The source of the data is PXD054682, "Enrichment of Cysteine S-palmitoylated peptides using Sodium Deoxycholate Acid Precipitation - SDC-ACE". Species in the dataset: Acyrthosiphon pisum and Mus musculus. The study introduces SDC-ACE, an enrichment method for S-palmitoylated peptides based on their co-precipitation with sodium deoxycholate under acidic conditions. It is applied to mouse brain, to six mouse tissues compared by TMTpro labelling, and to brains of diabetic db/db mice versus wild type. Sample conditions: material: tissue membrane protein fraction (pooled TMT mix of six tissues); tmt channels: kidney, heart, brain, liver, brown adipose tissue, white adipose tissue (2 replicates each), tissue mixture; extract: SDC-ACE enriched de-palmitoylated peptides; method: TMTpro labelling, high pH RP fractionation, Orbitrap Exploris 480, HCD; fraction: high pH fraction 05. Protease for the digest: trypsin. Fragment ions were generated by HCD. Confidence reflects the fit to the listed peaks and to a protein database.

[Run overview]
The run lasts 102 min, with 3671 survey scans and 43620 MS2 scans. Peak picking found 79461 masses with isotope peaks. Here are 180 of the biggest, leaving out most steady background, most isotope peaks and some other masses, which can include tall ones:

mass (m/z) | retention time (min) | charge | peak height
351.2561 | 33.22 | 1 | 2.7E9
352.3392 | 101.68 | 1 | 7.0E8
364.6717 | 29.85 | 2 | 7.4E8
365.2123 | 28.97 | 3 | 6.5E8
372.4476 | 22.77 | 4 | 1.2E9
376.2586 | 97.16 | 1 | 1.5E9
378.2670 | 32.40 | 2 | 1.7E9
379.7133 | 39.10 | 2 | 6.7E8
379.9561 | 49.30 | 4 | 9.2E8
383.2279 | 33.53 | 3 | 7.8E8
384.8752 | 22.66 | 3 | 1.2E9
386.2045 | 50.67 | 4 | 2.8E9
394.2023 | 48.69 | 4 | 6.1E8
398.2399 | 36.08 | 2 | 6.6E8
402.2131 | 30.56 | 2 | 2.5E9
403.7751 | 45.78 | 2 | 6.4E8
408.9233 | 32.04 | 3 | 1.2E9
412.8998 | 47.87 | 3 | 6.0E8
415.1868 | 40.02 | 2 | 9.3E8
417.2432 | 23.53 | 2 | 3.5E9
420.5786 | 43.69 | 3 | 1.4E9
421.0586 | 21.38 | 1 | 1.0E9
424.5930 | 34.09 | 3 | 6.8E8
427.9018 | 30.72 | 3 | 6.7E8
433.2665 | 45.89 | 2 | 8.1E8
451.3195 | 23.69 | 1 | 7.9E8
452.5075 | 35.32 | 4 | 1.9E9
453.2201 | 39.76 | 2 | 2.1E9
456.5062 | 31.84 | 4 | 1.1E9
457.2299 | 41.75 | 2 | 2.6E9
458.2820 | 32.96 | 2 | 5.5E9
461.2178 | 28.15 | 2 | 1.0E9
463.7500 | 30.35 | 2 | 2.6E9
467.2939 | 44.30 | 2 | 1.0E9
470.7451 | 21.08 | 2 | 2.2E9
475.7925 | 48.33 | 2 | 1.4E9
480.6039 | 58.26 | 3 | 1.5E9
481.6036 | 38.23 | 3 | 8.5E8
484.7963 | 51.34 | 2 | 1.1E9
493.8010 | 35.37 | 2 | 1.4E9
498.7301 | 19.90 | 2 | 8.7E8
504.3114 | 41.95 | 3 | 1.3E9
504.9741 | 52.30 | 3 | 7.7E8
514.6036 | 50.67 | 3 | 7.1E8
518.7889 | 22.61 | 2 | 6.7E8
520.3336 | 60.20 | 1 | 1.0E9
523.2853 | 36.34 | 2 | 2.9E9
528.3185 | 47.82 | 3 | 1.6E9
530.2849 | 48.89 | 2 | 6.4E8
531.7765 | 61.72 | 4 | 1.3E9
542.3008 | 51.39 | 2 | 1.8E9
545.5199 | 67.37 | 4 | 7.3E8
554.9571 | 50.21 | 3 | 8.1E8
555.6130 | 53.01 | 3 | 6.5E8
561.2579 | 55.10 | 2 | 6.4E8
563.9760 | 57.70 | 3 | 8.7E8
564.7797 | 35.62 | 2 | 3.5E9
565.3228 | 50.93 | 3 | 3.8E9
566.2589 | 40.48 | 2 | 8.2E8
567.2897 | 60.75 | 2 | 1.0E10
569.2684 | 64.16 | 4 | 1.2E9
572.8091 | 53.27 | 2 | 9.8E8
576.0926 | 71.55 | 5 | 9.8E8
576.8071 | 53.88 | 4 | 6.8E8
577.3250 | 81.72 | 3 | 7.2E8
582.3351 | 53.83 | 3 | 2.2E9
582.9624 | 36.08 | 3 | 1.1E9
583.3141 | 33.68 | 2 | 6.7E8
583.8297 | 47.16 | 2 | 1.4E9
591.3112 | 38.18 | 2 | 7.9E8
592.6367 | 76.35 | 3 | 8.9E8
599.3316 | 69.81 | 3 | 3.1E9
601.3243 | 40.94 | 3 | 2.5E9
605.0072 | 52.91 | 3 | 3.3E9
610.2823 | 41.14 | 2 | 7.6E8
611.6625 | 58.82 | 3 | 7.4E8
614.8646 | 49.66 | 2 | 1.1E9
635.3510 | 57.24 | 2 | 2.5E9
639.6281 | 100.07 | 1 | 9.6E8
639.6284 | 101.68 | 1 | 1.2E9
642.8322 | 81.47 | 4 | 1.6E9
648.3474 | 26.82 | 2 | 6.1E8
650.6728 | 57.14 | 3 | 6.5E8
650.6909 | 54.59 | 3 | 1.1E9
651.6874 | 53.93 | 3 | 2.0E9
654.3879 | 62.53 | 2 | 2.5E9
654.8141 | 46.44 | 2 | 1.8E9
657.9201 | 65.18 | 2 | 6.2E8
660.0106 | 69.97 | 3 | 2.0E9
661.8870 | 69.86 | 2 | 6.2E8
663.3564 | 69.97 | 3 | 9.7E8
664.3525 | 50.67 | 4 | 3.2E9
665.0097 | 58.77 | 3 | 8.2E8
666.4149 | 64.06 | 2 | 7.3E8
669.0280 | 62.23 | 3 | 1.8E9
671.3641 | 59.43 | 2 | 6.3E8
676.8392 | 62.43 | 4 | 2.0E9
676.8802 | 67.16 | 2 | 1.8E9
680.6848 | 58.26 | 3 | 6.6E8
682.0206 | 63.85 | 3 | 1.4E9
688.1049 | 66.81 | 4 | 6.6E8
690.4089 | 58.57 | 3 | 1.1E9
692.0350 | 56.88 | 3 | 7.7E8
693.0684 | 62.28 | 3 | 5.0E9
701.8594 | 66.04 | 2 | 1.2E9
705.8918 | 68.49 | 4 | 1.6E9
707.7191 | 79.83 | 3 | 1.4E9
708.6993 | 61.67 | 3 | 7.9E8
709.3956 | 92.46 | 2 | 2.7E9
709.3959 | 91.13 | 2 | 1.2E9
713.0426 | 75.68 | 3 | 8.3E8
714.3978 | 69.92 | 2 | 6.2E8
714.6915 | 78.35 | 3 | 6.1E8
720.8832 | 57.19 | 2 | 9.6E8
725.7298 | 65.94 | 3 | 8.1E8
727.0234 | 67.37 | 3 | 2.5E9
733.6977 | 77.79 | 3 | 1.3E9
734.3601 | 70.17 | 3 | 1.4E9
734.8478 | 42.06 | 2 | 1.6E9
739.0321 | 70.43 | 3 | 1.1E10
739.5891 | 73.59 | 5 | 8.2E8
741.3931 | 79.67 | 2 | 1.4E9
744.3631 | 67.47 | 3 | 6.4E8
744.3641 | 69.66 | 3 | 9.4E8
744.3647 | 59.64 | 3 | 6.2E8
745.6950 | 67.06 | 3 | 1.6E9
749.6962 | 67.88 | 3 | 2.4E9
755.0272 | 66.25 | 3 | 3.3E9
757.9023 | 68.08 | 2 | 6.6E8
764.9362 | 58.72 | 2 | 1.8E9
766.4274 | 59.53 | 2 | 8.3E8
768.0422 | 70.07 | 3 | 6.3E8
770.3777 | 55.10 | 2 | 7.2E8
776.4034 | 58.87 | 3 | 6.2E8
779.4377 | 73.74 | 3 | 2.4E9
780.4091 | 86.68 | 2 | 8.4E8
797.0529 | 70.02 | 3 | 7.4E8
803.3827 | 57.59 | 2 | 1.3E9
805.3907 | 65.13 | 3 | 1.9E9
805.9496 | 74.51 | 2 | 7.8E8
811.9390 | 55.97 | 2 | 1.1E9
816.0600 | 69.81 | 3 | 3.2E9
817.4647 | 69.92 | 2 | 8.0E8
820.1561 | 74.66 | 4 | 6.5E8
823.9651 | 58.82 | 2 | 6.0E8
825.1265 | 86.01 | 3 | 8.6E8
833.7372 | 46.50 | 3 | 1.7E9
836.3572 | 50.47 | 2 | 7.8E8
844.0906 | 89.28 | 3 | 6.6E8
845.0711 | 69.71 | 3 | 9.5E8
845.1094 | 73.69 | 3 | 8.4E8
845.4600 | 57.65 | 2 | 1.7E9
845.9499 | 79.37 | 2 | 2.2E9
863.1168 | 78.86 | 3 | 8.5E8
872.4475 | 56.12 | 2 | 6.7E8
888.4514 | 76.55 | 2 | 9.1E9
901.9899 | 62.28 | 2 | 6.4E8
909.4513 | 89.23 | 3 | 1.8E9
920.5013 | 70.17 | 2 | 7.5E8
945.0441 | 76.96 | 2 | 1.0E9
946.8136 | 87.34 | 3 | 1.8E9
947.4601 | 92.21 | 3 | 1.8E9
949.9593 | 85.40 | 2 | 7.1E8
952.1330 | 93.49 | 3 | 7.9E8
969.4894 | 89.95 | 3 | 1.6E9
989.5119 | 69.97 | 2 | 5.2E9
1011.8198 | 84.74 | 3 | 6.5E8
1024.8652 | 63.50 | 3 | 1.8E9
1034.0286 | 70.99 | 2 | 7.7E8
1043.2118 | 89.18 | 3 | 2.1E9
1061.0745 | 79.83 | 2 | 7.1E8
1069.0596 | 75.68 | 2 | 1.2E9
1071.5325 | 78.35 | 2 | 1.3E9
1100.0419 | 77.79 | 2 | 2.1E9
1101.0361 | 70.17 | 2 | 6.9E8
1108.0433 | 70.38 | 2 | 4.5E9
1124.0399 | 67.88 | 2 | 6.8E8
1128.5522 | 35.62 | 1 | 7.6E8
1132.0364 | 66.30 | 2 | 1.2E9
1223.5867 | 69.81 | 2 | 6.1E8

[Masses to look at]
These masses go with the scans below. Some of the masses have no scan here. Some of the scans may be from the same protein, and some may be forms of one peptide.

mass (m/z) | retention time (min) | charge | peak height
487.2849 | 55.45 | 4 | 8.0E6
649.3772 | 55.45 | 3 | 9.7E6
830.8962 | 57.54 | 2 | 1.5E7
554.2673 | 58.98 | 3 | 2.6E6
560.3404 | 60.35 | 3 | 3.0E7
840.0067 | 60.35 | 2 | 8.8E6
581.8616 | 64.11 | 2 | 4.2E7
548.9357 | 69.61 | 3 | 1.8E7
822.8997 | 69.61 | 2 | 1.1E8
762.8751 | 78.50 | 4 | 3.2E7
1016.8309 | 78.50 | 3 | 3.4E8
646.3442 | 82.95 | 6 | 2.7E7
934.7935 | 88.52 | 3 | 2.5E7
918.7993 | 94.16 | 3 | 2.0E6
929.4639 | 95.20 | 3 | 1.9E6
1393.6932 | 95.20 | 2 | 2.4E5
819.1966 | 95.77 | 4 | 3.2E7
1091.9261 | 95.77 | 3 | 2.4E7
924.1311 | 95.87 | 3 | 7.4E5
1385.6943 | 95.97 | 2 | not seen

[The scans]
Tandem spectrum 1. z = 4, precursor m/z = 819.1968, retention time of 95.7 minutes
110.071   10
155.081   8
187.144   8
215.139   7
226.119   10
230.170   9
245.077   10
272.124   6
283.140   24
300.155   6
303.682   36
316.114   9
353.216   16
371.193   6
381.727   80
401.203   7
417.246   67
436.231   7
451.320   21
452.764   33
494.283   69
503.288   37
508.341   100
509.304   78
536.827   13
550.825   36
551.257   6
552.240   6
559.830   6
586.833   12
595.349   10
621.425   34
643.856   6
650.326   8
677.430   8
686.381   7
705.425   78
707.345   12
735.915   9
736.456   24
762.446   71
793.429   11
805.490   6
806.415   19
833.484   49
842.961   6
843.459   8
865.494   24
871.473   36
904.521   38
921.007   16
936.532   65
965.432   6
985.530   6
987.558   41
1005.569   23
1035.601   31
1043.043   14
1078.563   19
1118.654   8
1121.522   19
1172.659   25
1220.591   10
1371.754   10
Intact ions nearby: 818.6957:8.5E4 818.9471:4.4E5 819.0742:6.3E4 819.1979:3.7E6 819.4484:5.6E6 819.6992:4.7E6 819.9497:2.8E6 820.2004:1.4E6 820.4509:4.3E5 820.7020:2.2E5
Top candidate: [TMTpro]-GFPVGAATLADEVGVDVAQHVAEDLGK[TMTpro] - 0.99
From: Trifunctional enzyme subunit alpha, mitochondrial (Hadha, Q8BMS1)
Ion assignments:
ion	m/z
immonium H	110.071
int. TL-CO	187.144
int. TL	215.139
int. DE	245.077
int. GVD	272.124
int. LAD	300.155
int. ADE	316.114
int. VGVD	371.193
int. TLAD	401.203
int. VAQH	436.231
y1	451.320
y2	508.341
b2	509.304
y8++	586.833
y3	621.425
a4	677.430
y10++	686.381
b4	705.425
y11++	735.915
y4	736.456
b5	762.446
y12++	793.429
a6	805.490
b6	833.484
y13++	842.961
y13++ 13C	843.459
y5	865.494
y14++	871.473
b7	904.521
y15++	921.007
y6	936.532
y16++	985.530
b8-H2O	987.558
b8	1005.569
y7	1035.601
y17++	1043.043
y18++	1078.563
b9	1118.654
y8	1172.659
y10	1371.754

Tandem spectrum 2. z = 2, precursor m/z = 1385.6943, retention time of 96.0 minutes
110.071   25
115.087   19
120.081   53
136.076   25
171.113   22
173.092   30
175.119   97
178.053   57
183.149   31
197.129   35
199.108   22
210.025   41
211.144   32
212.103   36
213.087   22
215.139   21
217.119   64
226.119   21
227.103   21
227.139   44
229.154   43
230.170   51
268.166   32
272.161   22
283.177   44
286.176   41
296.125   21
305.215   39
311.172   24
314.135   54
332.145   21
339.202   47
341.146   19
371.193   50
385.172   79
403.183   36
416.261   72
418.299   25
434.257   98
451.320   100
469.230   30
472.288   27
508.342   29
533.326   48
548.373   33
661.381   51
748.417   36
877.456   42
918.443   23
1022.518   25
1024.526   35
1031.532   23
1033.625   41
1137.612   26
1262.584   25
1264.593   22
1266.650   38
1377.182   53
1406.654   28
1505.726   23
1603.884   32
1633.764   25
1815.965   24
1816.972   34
Top candidate: [TMTpro]-EVQSEFIEVM[Oxidation]NEIWANDQIR - 0.65; or [TMTpro]-EVQSEFIEVMNEIW[Oxidation]ANDQIR - 0.30
From: Trifunctional enzyme subunit alpha, mitochondrial (Hadha, Q8BMS1)
Ion assignments for the leading candidate:
ion	m/z
immonium F	120.081
y1	175.119
intact tag	305.215
y3	416.261
b1	434.257
b2	533.326
b3	661.381
b4	748.417
b5	877.456
b6	1024.526
b7	1137.612
b8	1266.650
precursor-NH3++	1377.182
y13	1633.764

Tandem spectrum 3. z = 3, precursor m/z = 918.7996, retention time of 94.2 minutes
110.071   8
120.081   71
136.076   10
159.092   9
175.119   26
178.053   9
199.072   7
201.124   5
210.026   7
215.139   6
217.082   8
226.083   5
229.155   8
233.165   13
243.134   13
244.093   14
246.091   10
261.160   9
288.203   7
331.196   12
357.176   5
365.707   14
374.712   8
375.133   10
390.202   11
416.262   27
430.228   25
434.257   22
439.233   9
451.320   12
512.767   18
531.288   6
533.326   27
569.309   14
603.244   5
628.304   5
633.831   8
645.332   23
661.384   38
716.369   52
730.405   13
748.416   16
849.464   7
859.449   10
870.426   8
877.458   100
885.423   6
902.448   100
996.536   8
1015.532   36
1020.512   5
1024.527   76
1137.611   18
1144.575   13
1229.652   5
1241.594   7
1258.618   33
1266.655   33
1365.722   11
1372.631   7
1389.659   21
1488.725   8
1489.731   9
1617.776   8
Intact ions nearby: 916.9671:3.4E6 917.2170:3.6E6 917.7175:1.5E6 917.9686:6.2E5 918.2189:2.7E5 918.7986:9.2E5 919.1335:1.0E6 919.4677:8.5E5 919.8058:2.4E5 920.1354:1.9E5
Top candidate: [TMTpro]-EVQSEFIEVMNEIWANDQIR - 0.99
From: Trifunctional enzyme subunit alpha, mitochondrial (Hadha, Q8BMS1)
Ion assignments:
ion	m/z
immonium F	120.081
immonium W	159.092
y1	175.119
int. SE-H2O	199.072
int. IE-CO	215.139
int. SE	217.082
int. NE-H2O	226.083
int. FI-CO	233.165
int. IE	243.134
int. NE	244.093
int. MN	246.091
int. FI	261.160
y2	288.203
int. NEI	357.176
int. MNE	375.133
int. EFI	390.202
y3	416.262
b1	434.257
y4	531.288
b2	533.326
y5-NH3	628.304
y5	645.332
b3	661.384
y6	716.369
b4-H2O	730.405
b4	748.416
a5	849.464
b5-H2O	859.449
b5	877.458
y7-NH3	885.423
y7	902.448
a6	996.536
y8	1015.532
b6	1024.527
b7	1137.611
y9	1144.575
y10-NH3	1241.594
y10	1258.618
b8	1266.655
b9	1365.722
y11-NH3	1372.631
y11	1389.659
y12	1488.725
y12 13C	1489.731
y13	1617.776

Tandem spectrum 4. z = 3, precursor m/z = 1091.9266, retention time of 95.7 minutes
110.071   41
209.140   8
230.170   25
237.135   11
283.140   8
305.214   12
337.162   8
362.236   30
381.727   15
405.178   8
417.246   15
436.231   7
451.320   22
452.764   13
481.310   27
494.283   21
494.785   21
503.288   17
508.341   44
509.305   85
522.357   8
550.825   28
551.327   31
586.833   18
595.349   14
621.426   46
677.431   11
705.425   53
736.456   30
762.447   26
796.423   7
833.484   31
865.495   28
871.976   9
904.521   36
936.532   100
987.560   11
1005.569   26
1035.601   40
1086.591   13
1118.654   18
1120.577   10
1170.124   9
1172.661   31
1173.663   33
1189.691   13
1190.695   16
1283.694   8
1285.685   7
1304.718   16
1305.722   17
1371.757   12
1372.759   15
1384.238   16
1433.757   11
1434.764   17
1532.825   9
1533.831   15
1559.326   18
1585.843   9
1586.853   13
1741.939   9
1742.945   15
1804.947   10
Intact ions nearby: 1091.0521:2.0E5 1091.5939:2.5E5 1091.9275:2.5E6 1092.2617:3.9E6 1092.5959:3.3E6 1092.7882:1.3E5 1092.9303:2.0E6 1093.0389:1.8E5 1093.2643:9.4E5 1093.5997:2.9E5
The same neutral mass as scan 1, at another charge and at about the same time. The peaks in common include scan 1's y3, y4, y5, y6, y7, y8, y8++ and y10.
Top candidate: [TMTpro]-GFPVGAATLADEVGVDVAQHVAEDLGK[TMTpro] - 0.99
From: Trifunctional enzyme subunit alpha, mitochondrial (Hadha, Q8BMS1)
Ion assignments:
ion	m/z
immonium H	110.071
int. HV-CO	209.140
int. HV	237.135
intact tag	305.214
int. AQH	337.162
b1	362.236
int. VAQH	436.231
y1	451.320
a2	481.310
y2	508.341
b2	509.305
y8++	586.833
y3	621.426
a4	677.431
b4	705.425
y4	736.456
b5	762.447
b6	833.484
y5	865.495
b7	904.521
y6	936.532
b8-H2O	987.560
b8	1005.569
y7	1035.601
b9	1118.654
y8	1172.661
y8 13C	1173.663
b10	1189.691
b10 13C	1190.695
y9-NH3	1283.694
b11	1304.718
b11 13C	1305.722
y10	1371.757
y10 13C	1372.759
b12	1433.757
b12 13C	1434.764
b13	1532.825
b13 13C	1533.831
y12	1585.843
y12 13C	1586.853
y14	1741.939
y14 13C	1742.945

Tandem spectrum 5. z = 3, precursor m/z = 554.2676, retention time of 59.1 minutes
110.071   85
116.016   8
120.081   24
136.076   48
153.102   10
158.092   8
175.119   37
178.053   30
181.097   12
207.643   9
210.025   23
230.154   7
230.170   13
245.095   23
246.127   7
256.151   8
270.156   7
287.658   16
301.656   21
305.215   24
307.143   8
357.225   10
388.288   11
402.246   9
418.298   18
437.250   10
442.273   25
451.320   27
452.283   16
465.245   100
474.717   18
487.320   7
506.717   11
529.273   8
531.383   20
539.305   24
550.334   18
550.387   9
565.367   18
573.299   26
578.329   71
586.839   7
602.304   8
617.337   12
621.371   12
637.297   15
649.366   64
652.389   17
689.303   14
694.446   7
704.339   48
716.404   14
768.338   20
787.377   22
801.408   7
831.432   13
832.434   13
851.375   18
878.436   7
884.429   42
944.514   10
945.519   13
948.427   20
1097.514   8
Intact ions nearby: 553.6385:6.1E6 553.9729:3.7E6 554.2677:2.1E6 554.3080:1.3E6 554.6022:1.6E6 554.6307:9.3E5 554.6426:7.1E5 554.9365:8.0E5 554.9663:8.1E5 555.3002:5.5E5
Top candidate: [TMTpro]-C[Carbamidomethyl]LAPM[Oxidation]MSEVM[Oxidation]R - 0.95
From: Trifunctional enzyme subunit alpha, mitochondrial (Hadha, Q8BMS1)
Ion assignments:
ion	m/z
y1-NH3	158.092
y1	175.119
intact tag	305.215
y3-CH4SO	357.225
a1	437.250
b1	465.245
y8-CH4SO++	474.717
y8++	506.717
a2	550.334
y5-CH4SO	573.299
b2	578.329
a3	621.371
y5	637.297
b3	649.366
y6-CH4SO	704.339
y6	768.338
y7-CH4SO	851.375
y8-CH4SO	948.427
Apparently also in the isolation window: [TMTpro]-HC[Carbamidomethyl]ILDVSANAVR (3+), giving b2 602.304, y6 617.337, y7 716.404, y8 831.432, y9 944.514

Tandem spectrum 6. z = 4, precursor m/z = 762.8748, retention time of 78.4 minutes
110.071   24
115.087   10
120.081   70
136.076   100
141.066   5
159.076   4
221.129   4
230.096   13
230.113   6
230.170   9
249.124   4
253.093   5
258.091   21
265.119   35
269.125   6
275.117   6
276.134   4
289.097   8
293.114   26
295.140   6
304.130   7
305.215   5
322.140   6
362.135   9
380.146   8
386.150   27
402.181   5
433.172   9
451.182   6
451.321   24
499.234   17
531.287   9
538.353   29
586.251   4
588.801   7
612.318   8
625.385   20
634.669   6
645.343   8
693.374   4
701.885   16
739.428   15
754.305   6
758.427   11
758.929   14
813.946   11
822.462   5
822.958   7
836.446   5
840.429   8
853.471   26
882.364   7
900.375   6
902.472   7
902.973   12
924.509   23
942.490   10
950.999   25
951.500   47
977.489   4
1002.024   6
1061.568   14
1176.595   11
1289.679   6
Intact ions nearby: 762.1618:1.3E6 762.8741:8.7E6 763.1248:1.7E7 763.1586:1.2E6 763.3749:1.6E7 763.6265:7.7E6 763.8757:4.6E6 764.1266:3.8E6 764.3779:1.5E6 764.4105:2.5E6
Top candidate: YESAYGTQFTPC[Carbamidomethyl]QLLLDHANNSSK[TMTpro] - 0.99
From: Trifunctional enzyme subunit alpha, mitochondrial (Hadha, Q8BMS1)
Ion assignments:
ion	m/z
immonium H	110.071
immonium F	120.081
immonium Y	136.076
int. SA-H2O	141.066
int. SA	159.076
int. FT-CO	221.129
int. PC[Carbamidomethyl]-CO	230.096
int. TQ	230.113
int. FT	249.124
int. DH	253.093
int. PC[Carbamidomethyl]	258.091
a2	265.119
int. QF	276.134
int. C[Carbamidomethyl]Q	289.097
b2	293.114
int. SAY-H2O	304.130
intact tag	305.215
int. SAY	322.140
b3-H2O	362.135
b3	380.146
int. PC[Carbamidomethyl]Q	386.150
int. C[Carbamidomethyl]QL	402.181
b4-H2O	433.172
b4	451.182
y1	451.321
int. PC[Carbamidomethyl]QL	499.234
y7++	531.287
y2	538.353
y8++	588.801
int. PC[Carbamidomethyl]QLL	612.318
y3	625.385
y9++	645.343
y10-NH3++	693.374
y10++	701.885
y4	739.428
b7-H2O	754.305
y11++	758.427
y11++ 13C	758.929
y12-NH3++	813.946
y12++	822.462
y12++ 13C	822.958
y5-NH3	836.446
y5	853.471
b8-H2O	882.364
b8	900.375
y13++	902.472
y13++ 13C	902.973
y6	924.509
y14-NH3++	942.490
y14++	950.999
y14++ 13C	951.500
y7	1061.568
y8	1176.595
y9	1289.679

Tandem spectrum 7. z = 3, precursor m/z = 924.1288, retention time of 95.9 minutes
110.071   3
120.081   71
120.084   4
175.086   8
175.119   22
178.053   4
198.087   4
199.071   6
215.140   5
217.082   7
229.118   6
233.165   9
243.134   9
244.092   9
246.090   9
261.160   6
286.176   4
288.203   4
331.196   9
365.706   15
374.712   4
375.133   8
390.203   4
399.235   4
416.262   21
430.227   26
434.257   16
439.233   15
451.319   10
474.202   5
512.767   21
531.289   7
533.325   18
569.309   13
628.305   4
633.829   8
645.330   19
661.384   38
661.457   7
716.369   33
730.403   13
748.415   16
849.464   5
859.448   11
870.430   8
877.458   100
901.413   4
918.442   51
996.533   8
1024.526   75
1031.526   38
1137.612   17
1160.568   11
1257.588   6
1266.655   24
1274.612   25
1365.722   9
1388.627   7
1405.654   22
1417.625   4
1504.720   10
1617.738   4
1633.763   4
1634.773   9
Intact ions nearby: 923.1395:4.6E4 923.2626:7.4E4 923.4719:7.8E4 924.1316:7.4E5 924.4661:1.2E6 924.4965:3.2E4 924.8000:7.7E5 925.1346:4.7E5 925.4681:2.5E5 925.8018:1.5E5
Compared with scan 3, this peptide measures about 15.99 Da heavier. Shared peaks include that scan's b8, b9, y1, y2, y3, y4, y5 and y6. Moved by the same mass: scan 3's y7 to 918.442, y8 to 1031.526, y9 to 1160.568, y10 to 1274.612, y11 to 1405.654.
Top candidate: [TMTpro]-EVQSEFIEVMNEIW[Oxidation]ANDQIR - 0.99
From: Trifunctional enzyme subunit alpha, mitochondrial (Hadha, Q8BMS1)
Ion assignments:
ion	m/z
immonium F	120.081
y1	175.119
int. SE-H2O	199.071
int. IE-CO	215.140
int. SE	217.082
int. EV	229.118
int. FI-CO	233.165
int. IE	243.134
int. NE	244.092
int. MN	246.090
int. FI	261.160
y2	288.203
int. MNE	375.133
int. EFI	390.203
y3-NH3	399.235
y3	416.262
b1	434.257
int. EVMN	474.202
y4	531.289
b2	533.325
y5-NH3	628.305
y5	645.330
b3	661.384
y6	716.369
b4-H2O	730.403
b4	748.415
a5	849.464
b5-H2O	859.448
b5	877.458
y7-NH3	901.413
y7	918.442
a6	996.533
b6	1024.526
y8	1031.526
b7	1137.612
y9	1160.568
y10-NH3	1257.588
b8	1266.655
y10	1274.612
b9	1365.722
y11-NH3	1388.627
y11	1405.654
y12	1504.720
y13	1633.763

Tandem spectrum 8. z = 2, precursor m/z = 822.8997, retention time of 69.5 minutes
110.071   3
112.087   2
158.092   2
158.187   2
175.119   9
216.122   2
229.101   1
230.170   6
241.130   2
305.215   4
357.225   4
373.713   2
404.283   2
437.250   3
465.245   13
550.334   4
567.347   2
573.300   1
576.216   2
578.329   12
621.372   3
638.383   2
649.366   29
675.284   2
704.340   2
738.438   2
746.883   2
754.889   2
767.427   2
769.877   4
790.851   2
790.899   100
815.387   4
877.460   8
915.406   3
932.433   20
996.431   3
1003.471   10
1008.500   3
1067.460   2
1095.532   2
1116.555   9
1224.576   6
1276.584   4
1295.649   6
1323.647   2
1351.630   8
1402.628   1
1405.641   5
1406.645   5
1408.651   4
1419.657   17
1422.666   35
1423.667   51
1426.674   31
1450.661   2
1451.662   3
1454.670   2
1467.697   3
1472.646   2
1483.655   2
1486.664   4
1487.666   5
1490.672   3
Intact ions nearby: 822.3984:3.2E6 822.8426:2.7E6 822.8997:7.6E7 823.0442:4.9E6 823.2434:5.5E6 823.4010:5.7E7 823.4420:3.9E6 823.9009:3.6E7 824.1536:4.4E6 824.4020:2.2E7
Relative to scan 5, this peptide measures about 16.00 Da lighter. Shared peaks include that scan's b1, b2, b3 and y1.
Top candidate: [TMTpro]-C[Carbamidomethyl]LAPMMSEVM[Oxidation]R - 0.99
From: Trifunctional enzyme subunit alpha, mitochondrial (Hadha, Q8BMS1)
Ion assignments:
ion	m/z
immonium R-NH3	112.087
y1-NH3	158.092
y1	175.119
intact tag	305.215
y3-CH4SO	357.225
a1	437.250
b1	465.245
a2	550.334
y5-CH4SO	573.300
int. PMMSE	576.216
b2	578.329
a3	621.372
b3	649.366
int. PMMSEV	675.284
y6-CH4SO	704.340
precursor-CH4SO++	790.899
b5	877.460
y8-CH4SO	932.433
y8	996.431
y9-CH4SO	1003.471
b6	1008.500
y9	1067.460
b7	1095.532
y10-CH4SO	1116.555
b8	1224.576
a9	1295.649
b9	1323.647

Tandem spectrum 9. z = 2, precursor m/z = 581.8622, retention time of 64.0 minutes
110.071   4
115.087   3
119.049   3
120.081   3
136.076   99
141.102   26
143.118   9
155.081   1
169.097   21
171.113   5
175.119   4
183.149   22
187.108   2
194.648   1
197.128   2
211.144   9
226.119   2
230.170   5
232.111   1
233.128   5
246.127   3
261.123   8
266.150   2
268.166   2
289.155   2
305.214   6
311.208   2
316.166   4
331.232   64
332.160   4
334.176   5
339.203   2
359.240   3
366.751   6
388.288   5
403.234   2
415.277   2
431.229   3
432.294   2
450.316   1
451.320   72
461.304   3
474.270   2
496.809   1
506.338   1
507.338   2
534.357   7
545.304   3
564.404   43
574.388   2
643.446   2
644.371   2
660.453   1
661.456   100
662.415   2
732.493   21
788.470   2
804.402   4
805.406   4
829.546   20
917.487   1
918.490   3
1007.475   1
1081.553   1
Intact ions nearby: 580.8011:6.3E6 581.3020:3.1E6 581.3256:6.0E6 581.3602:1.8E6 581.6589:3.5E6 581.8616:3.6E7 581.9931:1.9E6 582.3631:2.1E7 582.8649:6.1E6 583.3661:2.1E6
Top candidate: GLYPAPLK[TMTpro] - 0.99
From: Trifunctional enzyme subunit alpha, mitochondrial (Hadha, Q8BMS1)
Ion assignments:
ion	m/z
immonium Y	136.076
int. PA-CO	141.102
a2	143.118
int. PA	169.097
b2	171.113
int. PL-CO	183.149
int. PL	211.144
int. YP-CO	233.128
int. YP	261.123
int. PAP	266.150
intact tag	305.214
b3-H2O	316.166
int. YPA	332.160
b3	334.176
y4++	366.751
a4	403.234
y5++	415.277
b4	431.229
y1	451.320
y6++	496.809
y2	564.404
y3-H2O	643.446
y3	661.456
y4	732.493
y5	829.546

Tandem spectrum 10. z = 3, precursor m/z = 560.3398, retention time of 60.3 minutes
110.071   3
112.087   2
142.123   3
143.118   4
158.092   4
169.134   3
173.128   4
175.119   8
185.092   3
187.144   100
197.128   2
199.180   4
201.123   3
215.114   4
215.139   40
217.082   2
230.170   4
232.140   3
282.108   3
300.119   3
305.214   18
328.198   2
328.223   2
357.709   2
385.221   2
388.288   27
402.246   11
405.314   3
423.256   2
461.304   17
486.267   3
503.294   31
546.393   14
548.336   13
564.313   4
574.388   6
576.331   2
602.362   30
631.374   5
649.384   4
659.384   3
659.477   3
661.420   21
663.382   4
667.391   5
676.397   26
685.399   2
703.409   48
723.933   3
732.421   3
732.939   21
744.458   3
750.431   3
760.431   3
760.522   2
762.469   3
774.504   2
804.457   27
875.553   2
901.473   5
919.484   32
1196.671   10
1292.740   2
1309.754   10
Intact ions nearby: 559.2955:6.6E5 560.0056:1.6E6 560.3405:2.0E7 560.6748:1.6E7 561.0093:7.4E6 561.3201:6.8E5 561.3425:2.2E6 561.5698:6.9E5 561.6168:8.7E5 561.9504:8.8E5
Top candidate: TLLK[TMTpro]DTTVTGLGR - 0.99
From: Trifunctional enzyme subunit alpha, mitochondrial (Hadha, Q8BMS1)
Ion assignments:
ion	m/z
immonium R-NH3	112.087
y1-NH3	158.092
int. TV-CO	173.128
y1	175.119
a2	187.144
b2-H2O	197.128
int. TV	201.123
y2-NH3	215.114
b2	215.139
int. DT	217.082
y2	232.140
intact tag	305.214
y3-NH3	328.198
b3	328.223
y4-NH3	385.221
y4	402.246
y5-NH3	486.267
y5	503.294
int. LK[TMTpro]	546.393
int. K[TMTpro]D	548.336
y6	602.362
int. K[TMTpro]DT-H2O	631.374
int. K[TMTpro]DT	649.384
b10-NH3++	659.384
int. LLK[TMTpro]	659.477
int. LK[TMTpro]D	661.420
y10-H2O++	667.391
y10++	676.397
y7-H2O	685.399
y7	703.409
y11-H2O++	723.933
y11++	732.939
int. K[TMTpro]DTT	750.431
b4	760.522
int. LK[TMTpro]DT	762.469
int. LLK[TMTpro]D	774.504
y8	804.457
b5	875.553
y9-H2O	901.473
y9	919.484

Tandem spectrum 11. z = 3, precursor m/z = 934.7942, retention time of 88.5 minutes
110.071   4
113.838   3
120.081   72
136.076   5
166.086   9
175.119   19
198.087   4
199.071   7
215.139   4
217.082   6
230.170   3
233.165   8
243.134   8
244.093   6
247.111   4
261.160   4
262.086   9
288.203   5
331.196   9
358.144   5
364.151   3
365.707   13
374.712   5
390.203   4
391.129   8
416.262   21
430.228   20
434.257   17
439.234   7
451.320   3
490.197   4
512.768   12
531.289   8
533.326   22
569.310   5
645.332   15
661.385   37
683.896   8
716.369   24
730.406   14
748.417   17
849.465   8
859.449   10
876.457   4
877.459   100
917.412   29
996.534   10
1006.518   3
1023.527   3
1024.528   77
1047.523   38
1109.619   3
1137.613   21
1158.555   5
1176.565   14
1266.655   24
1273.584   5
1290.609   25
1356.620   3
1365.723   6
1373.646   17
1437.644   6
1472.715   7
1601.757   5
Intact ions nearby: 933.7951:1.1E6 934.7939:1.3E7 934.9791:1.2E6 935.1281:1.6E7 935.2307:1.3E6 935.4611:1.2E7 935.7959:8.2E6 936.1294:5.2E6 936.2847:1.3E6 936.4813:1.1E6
Against scan 7, the neutral mass is about 32.00 Da heavier. The peaks in common include that scan's b8, b9, y1, y2, y3, y4, y5 and y6. Shifted by that mass: that scan's y11 to 1437.644.
Top candidate: [TMTpro]-EVQSEFIEVM[Oxidation]NEIW[Dioxidation]ANDQIR - 0.90
From: Trifunctional enzyme subunit alpha, mitochondrial (Hadha, Q8BMS1)
Ion assignments:
ion	m/z
immonium F	120.081
y1	175.119
int. SE-H2O	199.071
int. IE-CO	215.139
int. SE	217.082
int. FI-CO	233.165
int. IE	243.134
int. NE	244.093
int. VM[Oxidation]	247.111
int. FI	261.160
int. M[Oxidation]N	262.086
y2	288.203
int. SEF	364.151
int. EFI	390.203
int. M[Oxidation]NE	391.129
y3	416.262
b1	434.257
int. EVM[Oxidation]N	490.197
y4	531.289
b2	533.326
y5	645.332
b3	661.385
y6	716.369
b4-H2O	730.406
b4	748.417
a5	849.465
b5-H2O	859.449
b5	877.459
y7-NH3	917.412
a6	996.534
b6-H2O	1006.518
b6	1024.528
y8	1047.523
a7	1109.619
b7	1137.613
y9-H2O	1158.555
y9	1176.565
b8	1266.655
y10-NH3	1273.584
y10	1290.609
b9	1365.723
y11-CH4SO	1373.646
y11	1437.644
y12-CH4SO	1472.715
y13-CH4SO	1601.757

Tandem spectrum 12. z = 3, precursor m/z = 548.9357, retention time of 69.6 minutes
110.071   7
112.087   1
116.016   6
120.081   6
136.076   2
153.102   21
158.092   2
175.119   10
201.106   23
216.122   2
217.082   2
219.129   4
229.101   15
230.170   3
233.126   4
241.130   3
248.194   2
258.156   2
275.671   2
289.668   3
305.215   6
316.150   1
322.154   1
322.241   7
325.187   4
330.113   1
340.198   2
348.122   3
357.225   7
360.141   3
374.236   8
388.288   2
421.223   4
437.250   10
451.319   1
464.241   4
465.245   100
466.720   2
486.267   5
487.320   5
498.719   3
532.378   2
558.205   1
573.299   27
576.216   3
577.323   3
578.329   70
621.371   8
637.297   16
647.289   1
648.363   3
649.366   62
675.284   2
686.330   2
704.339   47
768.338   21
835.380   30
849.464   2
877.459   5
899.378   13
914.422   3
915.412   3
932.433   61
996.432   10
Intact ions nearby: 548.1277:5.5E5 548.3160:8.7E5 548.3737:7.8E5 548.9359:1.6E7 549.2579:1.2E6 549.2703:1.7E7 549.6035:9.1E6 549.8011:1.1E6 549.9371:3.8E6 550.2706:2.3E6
The same neutral mass as scan 8, at another charge and at about the same time. Shared peaks include scan 8's b1, b2, b3, b5, y1 and y8.
Top candidate: [TMTpro]-C[Carbamidomethyl]LAPMMSEVM[Oxidation]R - 0.99
From: Trifunctional enzyme subunit alpha, mitochondrial (Hadha, Q8BMS1)
Ion assignments:
ion	m/z
immonium R-NH3	112.087
y1-NH3	158.092
y1	175.119
int. PM-CO	201.106
int. SE	217.082
int. PM	229.101
y2-CH4SO	258.156
intact tag	305.215
int. SEV	316.150
y2	322.154
int. MSE-H2O	330.113
int. MSE	348.122
y3-CH4SO	357.225
int. PMM	360.141
y3	421.223
a1	437.250
b1	465.245
y8-CH4SO++	466.720
y4-CH4SO	486.267
y8++	498.719
y5-CH4SO	573.299
int. PMMSE	576.216
b2	578.329
a3	621.371
y5	637.297
b3	649.366
int. PMMSEV	675.284
y6-CH4SO	704.339
y6	768.338
y7-CH4SO	835.380
a5	849.464
b5	877.459
y7	899.378
y8-CH4SO	932.433
y8	996.432

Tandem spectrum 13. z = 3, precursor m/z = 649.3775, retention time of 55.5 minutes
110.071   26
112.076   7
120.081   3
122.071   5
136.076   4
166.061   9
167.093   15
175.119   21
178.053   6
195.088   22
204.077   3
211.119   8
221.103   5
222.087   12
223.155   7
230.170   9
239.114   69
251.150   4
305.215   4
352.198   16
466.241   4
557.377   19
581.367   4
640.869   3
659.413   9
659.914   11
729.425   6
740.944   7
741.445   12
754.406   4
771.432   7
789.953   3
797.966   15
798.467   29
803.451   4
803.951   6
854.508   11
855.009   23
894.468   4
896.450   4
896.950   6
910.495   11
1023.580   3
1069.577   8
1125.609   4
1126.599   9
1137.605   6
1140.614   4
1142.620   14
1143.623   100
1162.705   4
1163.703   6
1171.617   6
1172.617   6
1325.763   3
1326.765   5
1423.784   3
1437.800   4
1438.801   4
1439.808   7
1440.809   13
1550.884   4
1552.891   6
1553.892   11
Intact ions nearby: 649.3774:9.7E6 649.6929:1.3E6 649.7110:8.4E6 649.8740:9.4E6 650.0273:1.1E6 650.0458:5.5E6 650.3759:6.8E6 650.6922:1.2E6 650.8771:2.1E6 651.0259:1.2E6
Top candidate: THINYGVK[TMTpro]GDVAVIR - 0.99
From: Trifunctional enzyme subunit alpha, mitochondrial (Hadha, Q8BMS1)
Ion assignments:
ion	m/z
immonium H	110.071
immonium Y	136.076
y1	175.119
a2	211.119
b2-H2O	221.103
b2	239.114
intact tag	305.215
b3	352.198
b4	466.241
y5	557.377
y8++	581.367
y10++	659.413
y10++ 13C	659.914
y7	729.425
y11++	740.944
y11++ 13C	741.445
y12++	797.966
y13++	854.508
y13++ 13C	855.009

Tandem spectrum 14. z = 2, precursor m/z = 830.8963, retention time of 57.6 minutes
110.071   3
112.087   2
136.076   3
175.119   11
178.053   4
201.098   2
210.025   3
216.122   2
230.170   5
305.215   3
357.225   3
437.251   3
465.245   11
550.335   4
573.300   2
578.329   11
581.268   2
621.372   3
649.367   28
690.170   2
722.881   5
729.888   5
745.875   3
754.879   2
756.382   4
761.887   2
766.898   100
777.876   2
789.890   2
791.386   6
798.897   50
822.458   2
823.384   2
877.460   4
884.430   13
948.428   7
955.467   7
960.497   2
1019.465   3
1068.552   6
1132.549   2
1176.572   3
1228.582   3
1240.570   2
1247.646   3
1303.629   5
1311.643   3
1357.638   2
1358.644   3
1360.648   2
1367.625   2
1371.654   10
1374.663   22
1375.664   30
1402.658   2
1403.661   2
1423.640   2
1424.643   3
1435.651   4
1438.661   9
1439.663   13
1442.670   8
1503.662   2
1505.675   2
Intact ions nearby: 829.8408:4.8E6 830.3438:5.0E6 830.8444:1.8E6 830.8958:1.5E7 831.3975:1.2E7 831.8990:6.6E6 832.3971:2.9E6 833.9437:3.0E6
The same neutral mass as scan 5, in a different charge state, but 2 min earlier. A modification may sit on another residue here, which would move the fragments between the two sites. Recurring here: that scan's b1, b2, b3 and y1.
Top candidate: [TMTpro]-C[Carbamidomethyl]LAPMM[Oxidation]SEVM[Oxidation]R - 0.95; or [TMTpro]-C[Carbamidomethyl]LAPM[Oxidation]MSEVM[Oxidation]R - 0.05
From: Trifunctional enzyme subunit alpha, mitochondrial (Hadha, Q8BMS1)
Ion assignments for the leading candidate:
ion	m/z
immonium R-NH3	112.087
y1	175.119
intact tag	305.215
y3-CH4SO	357.225
a1	437.251
b1	465.245
a2	550.335
y5-CH4SO	573.300
b2	578.329
a3	621.372
b3	649.367
precursor-CH4SO++	798.897
b5	877.460
y8-CH4SO	948.428
b6-CH4SO	960.497
y9-CH4SO	1019.465
y10-CH4SO	1132.549
b8-CH4SO	1176.572
b8	1240.570

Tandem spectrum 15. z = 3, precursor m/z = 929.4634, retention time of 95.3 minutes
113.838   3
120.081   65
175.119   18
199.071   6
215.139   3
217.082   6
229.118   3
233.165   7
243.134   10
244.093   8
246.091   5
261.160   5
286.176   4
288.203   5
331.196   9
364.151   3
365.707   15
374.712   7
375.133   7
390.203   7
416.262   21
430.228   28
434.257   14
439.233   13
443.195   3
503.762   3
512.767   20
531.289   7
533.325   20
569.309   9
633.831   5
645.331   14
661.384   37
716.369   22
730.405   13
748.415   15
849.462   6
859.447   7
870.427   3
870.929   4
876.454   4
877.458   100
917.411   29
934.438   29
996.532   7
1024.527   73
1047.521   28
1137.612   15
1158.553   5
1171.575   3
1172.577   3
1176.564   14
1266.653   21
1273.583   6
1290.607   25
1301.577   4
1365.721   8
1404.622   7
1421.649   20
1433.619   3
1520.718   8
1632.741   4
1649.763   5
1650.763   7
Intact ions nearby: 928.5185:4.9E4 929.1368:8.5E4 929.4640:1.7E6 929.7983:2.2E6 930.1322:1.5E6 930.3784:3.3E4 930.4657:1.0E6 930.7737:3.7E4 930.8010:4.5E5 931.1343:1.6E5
Compared with scan 11, the neutral mass is about 15.99 Da lighter. Shared peaks include that scan's y2, y3, y4, y5, y6, y8, y9 and y10. Shifted by that mass: scan 11's y11 to 1421.649.
Top candidate: [TMTpro]-EVQSEFIEVMNEIW[Dioxidation]ANDQIR - 0.90
From: Trifunctional enzyme subunit alpha, mitochondrial (Hadha, Q8BMS1)
Ion assignments:
ion	m/z
immonium F	120.081
y1	175.119
int. SE-H2O	199.071
int. IE-CO	215.139
int. SE	217.082
int. EV	229.118
int. FI-CO	233.165
int. IE	243.134
int. NE	244.093
int. MN	246.091
int. FI	261.160
y2	288.203
int. SEF	364.151
int. MNE	375.133
int. EFI	390.203
y3	416.262
b1	434.257
y4	531.289
b2	533.325
y5	645.331
b3	661.384
y6	716.369
b4-H2O	730.405
b4	748.415
a5	849.462
b5-H2O	859.447
b5	877.458
y7-NH3	917.411
y7	934.438
a6	996.532
b6	1024.527
y8	1047.521
b7	1137.612
y9-H2O	1158.553
y9	1176.564
b8	1266.653
y10-NH3	1273.583
y10	1290.607
b9	1365.721
y11-NH3	1404.622
y11	1421.649
y12	1520.718
y13-NH3	1632.741
y13	1649.763
y13 13C	1650.763

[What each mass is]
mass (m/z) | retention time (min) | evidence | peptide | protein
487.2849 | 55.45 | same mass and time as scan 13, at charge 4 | THINYGVK[TMTpro]GDVAVIR | Hadha
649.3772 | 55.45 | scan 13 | THINYGVK[TMTpro]GDVAVIR | Hadha
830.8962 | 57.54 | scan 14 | [TMTpro]-C[Carbamidomethyl]LAPMM[Oxidation]SEVM[Oxidation]R (site uncertain) | Hadha
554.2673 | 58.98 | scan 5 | [TMTpro]-C[Carbamidomethyl]LAPM[Oxidation]MSEVM[Oxidation]R | Hadha
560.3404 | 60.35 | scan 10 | TLLK[TMTpro]DTTVTGLGR | Hadha
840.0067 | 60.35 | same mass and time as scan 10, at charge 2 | TLLK[TMTpro]DTTVTGLGR | Hadha
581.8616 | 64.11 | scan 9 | GLYPAPLK[TMTpro] | Hadha
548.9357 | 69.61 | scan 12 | [TMTpro]-C[Carbamidomethyl]LAPMMSEVM[Oxidation]R | Hadha
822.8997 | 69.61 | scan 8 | [TMTpro]-C[Carbamidomethyl]LAPMMSEVM[Oxidation]R | Hadha
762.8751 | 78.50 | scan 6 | YESAYGTQFTPC[Carbamidomethyl]QLLLDHANNSSK[TMTpro] | Hadha
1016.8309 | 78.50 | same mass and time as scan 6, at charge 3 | YESAYGTQFTPC[Carbamidomethyl]QLLLDHANNSSK[TMTpro] | Hadha
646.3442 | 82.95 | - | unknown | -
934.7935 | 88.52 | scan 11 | [TMTpro]-EVQSEFIEVM[Oxidation]NEIW[Dioxidation]ANDQIR | Hadha
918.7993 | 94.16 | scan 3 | [TMTpro]-EVQSEFIEVMNEIWANDQIR | Hadha
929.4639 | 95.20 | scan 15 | [TMTpro]-EVQSEFIEVMNEIW[Dioxidation]ANDQIR | Hadha
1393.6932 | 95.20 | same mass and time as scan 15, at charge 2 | [TMTpro]-EVQSEFIEVMNEIW[Dioxidation]ANDQIR | Hadha
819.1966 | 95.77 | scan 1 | [TMTpro]-GFPVGAATLADEVGVDVAQHVAEDLGK[TMTpro] | Hadha
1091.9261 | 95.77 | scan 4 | [TMTpro]-GFPVGAATLADEVGVDVAQHVAEDLGK[TMTpro] | Hadha
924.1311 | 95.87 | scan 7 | [TMTpro]-EVQSEFIEVMNEIW[Oxidation]ANDQIR | Hadha
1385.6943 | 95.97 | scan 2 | [TMTpro]-EVQSEFIEVM[Oxidation]NEIWANDQIR (site uncertain) | Hadha

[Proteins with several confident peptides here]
- Scans 1, 2, 3, 4, 5, 6, 7, 8, 9, 10, 11, 12, 13, 14 and 15: 7 peptides of Trifunctional enzyme subunit alpha, mitochondrial (Hadha, Q8BMS1). These scans cover residues 39-53, 67-86, 296-303, 387-399, 550-560, 579-605 and 736-759 of its 763 residues.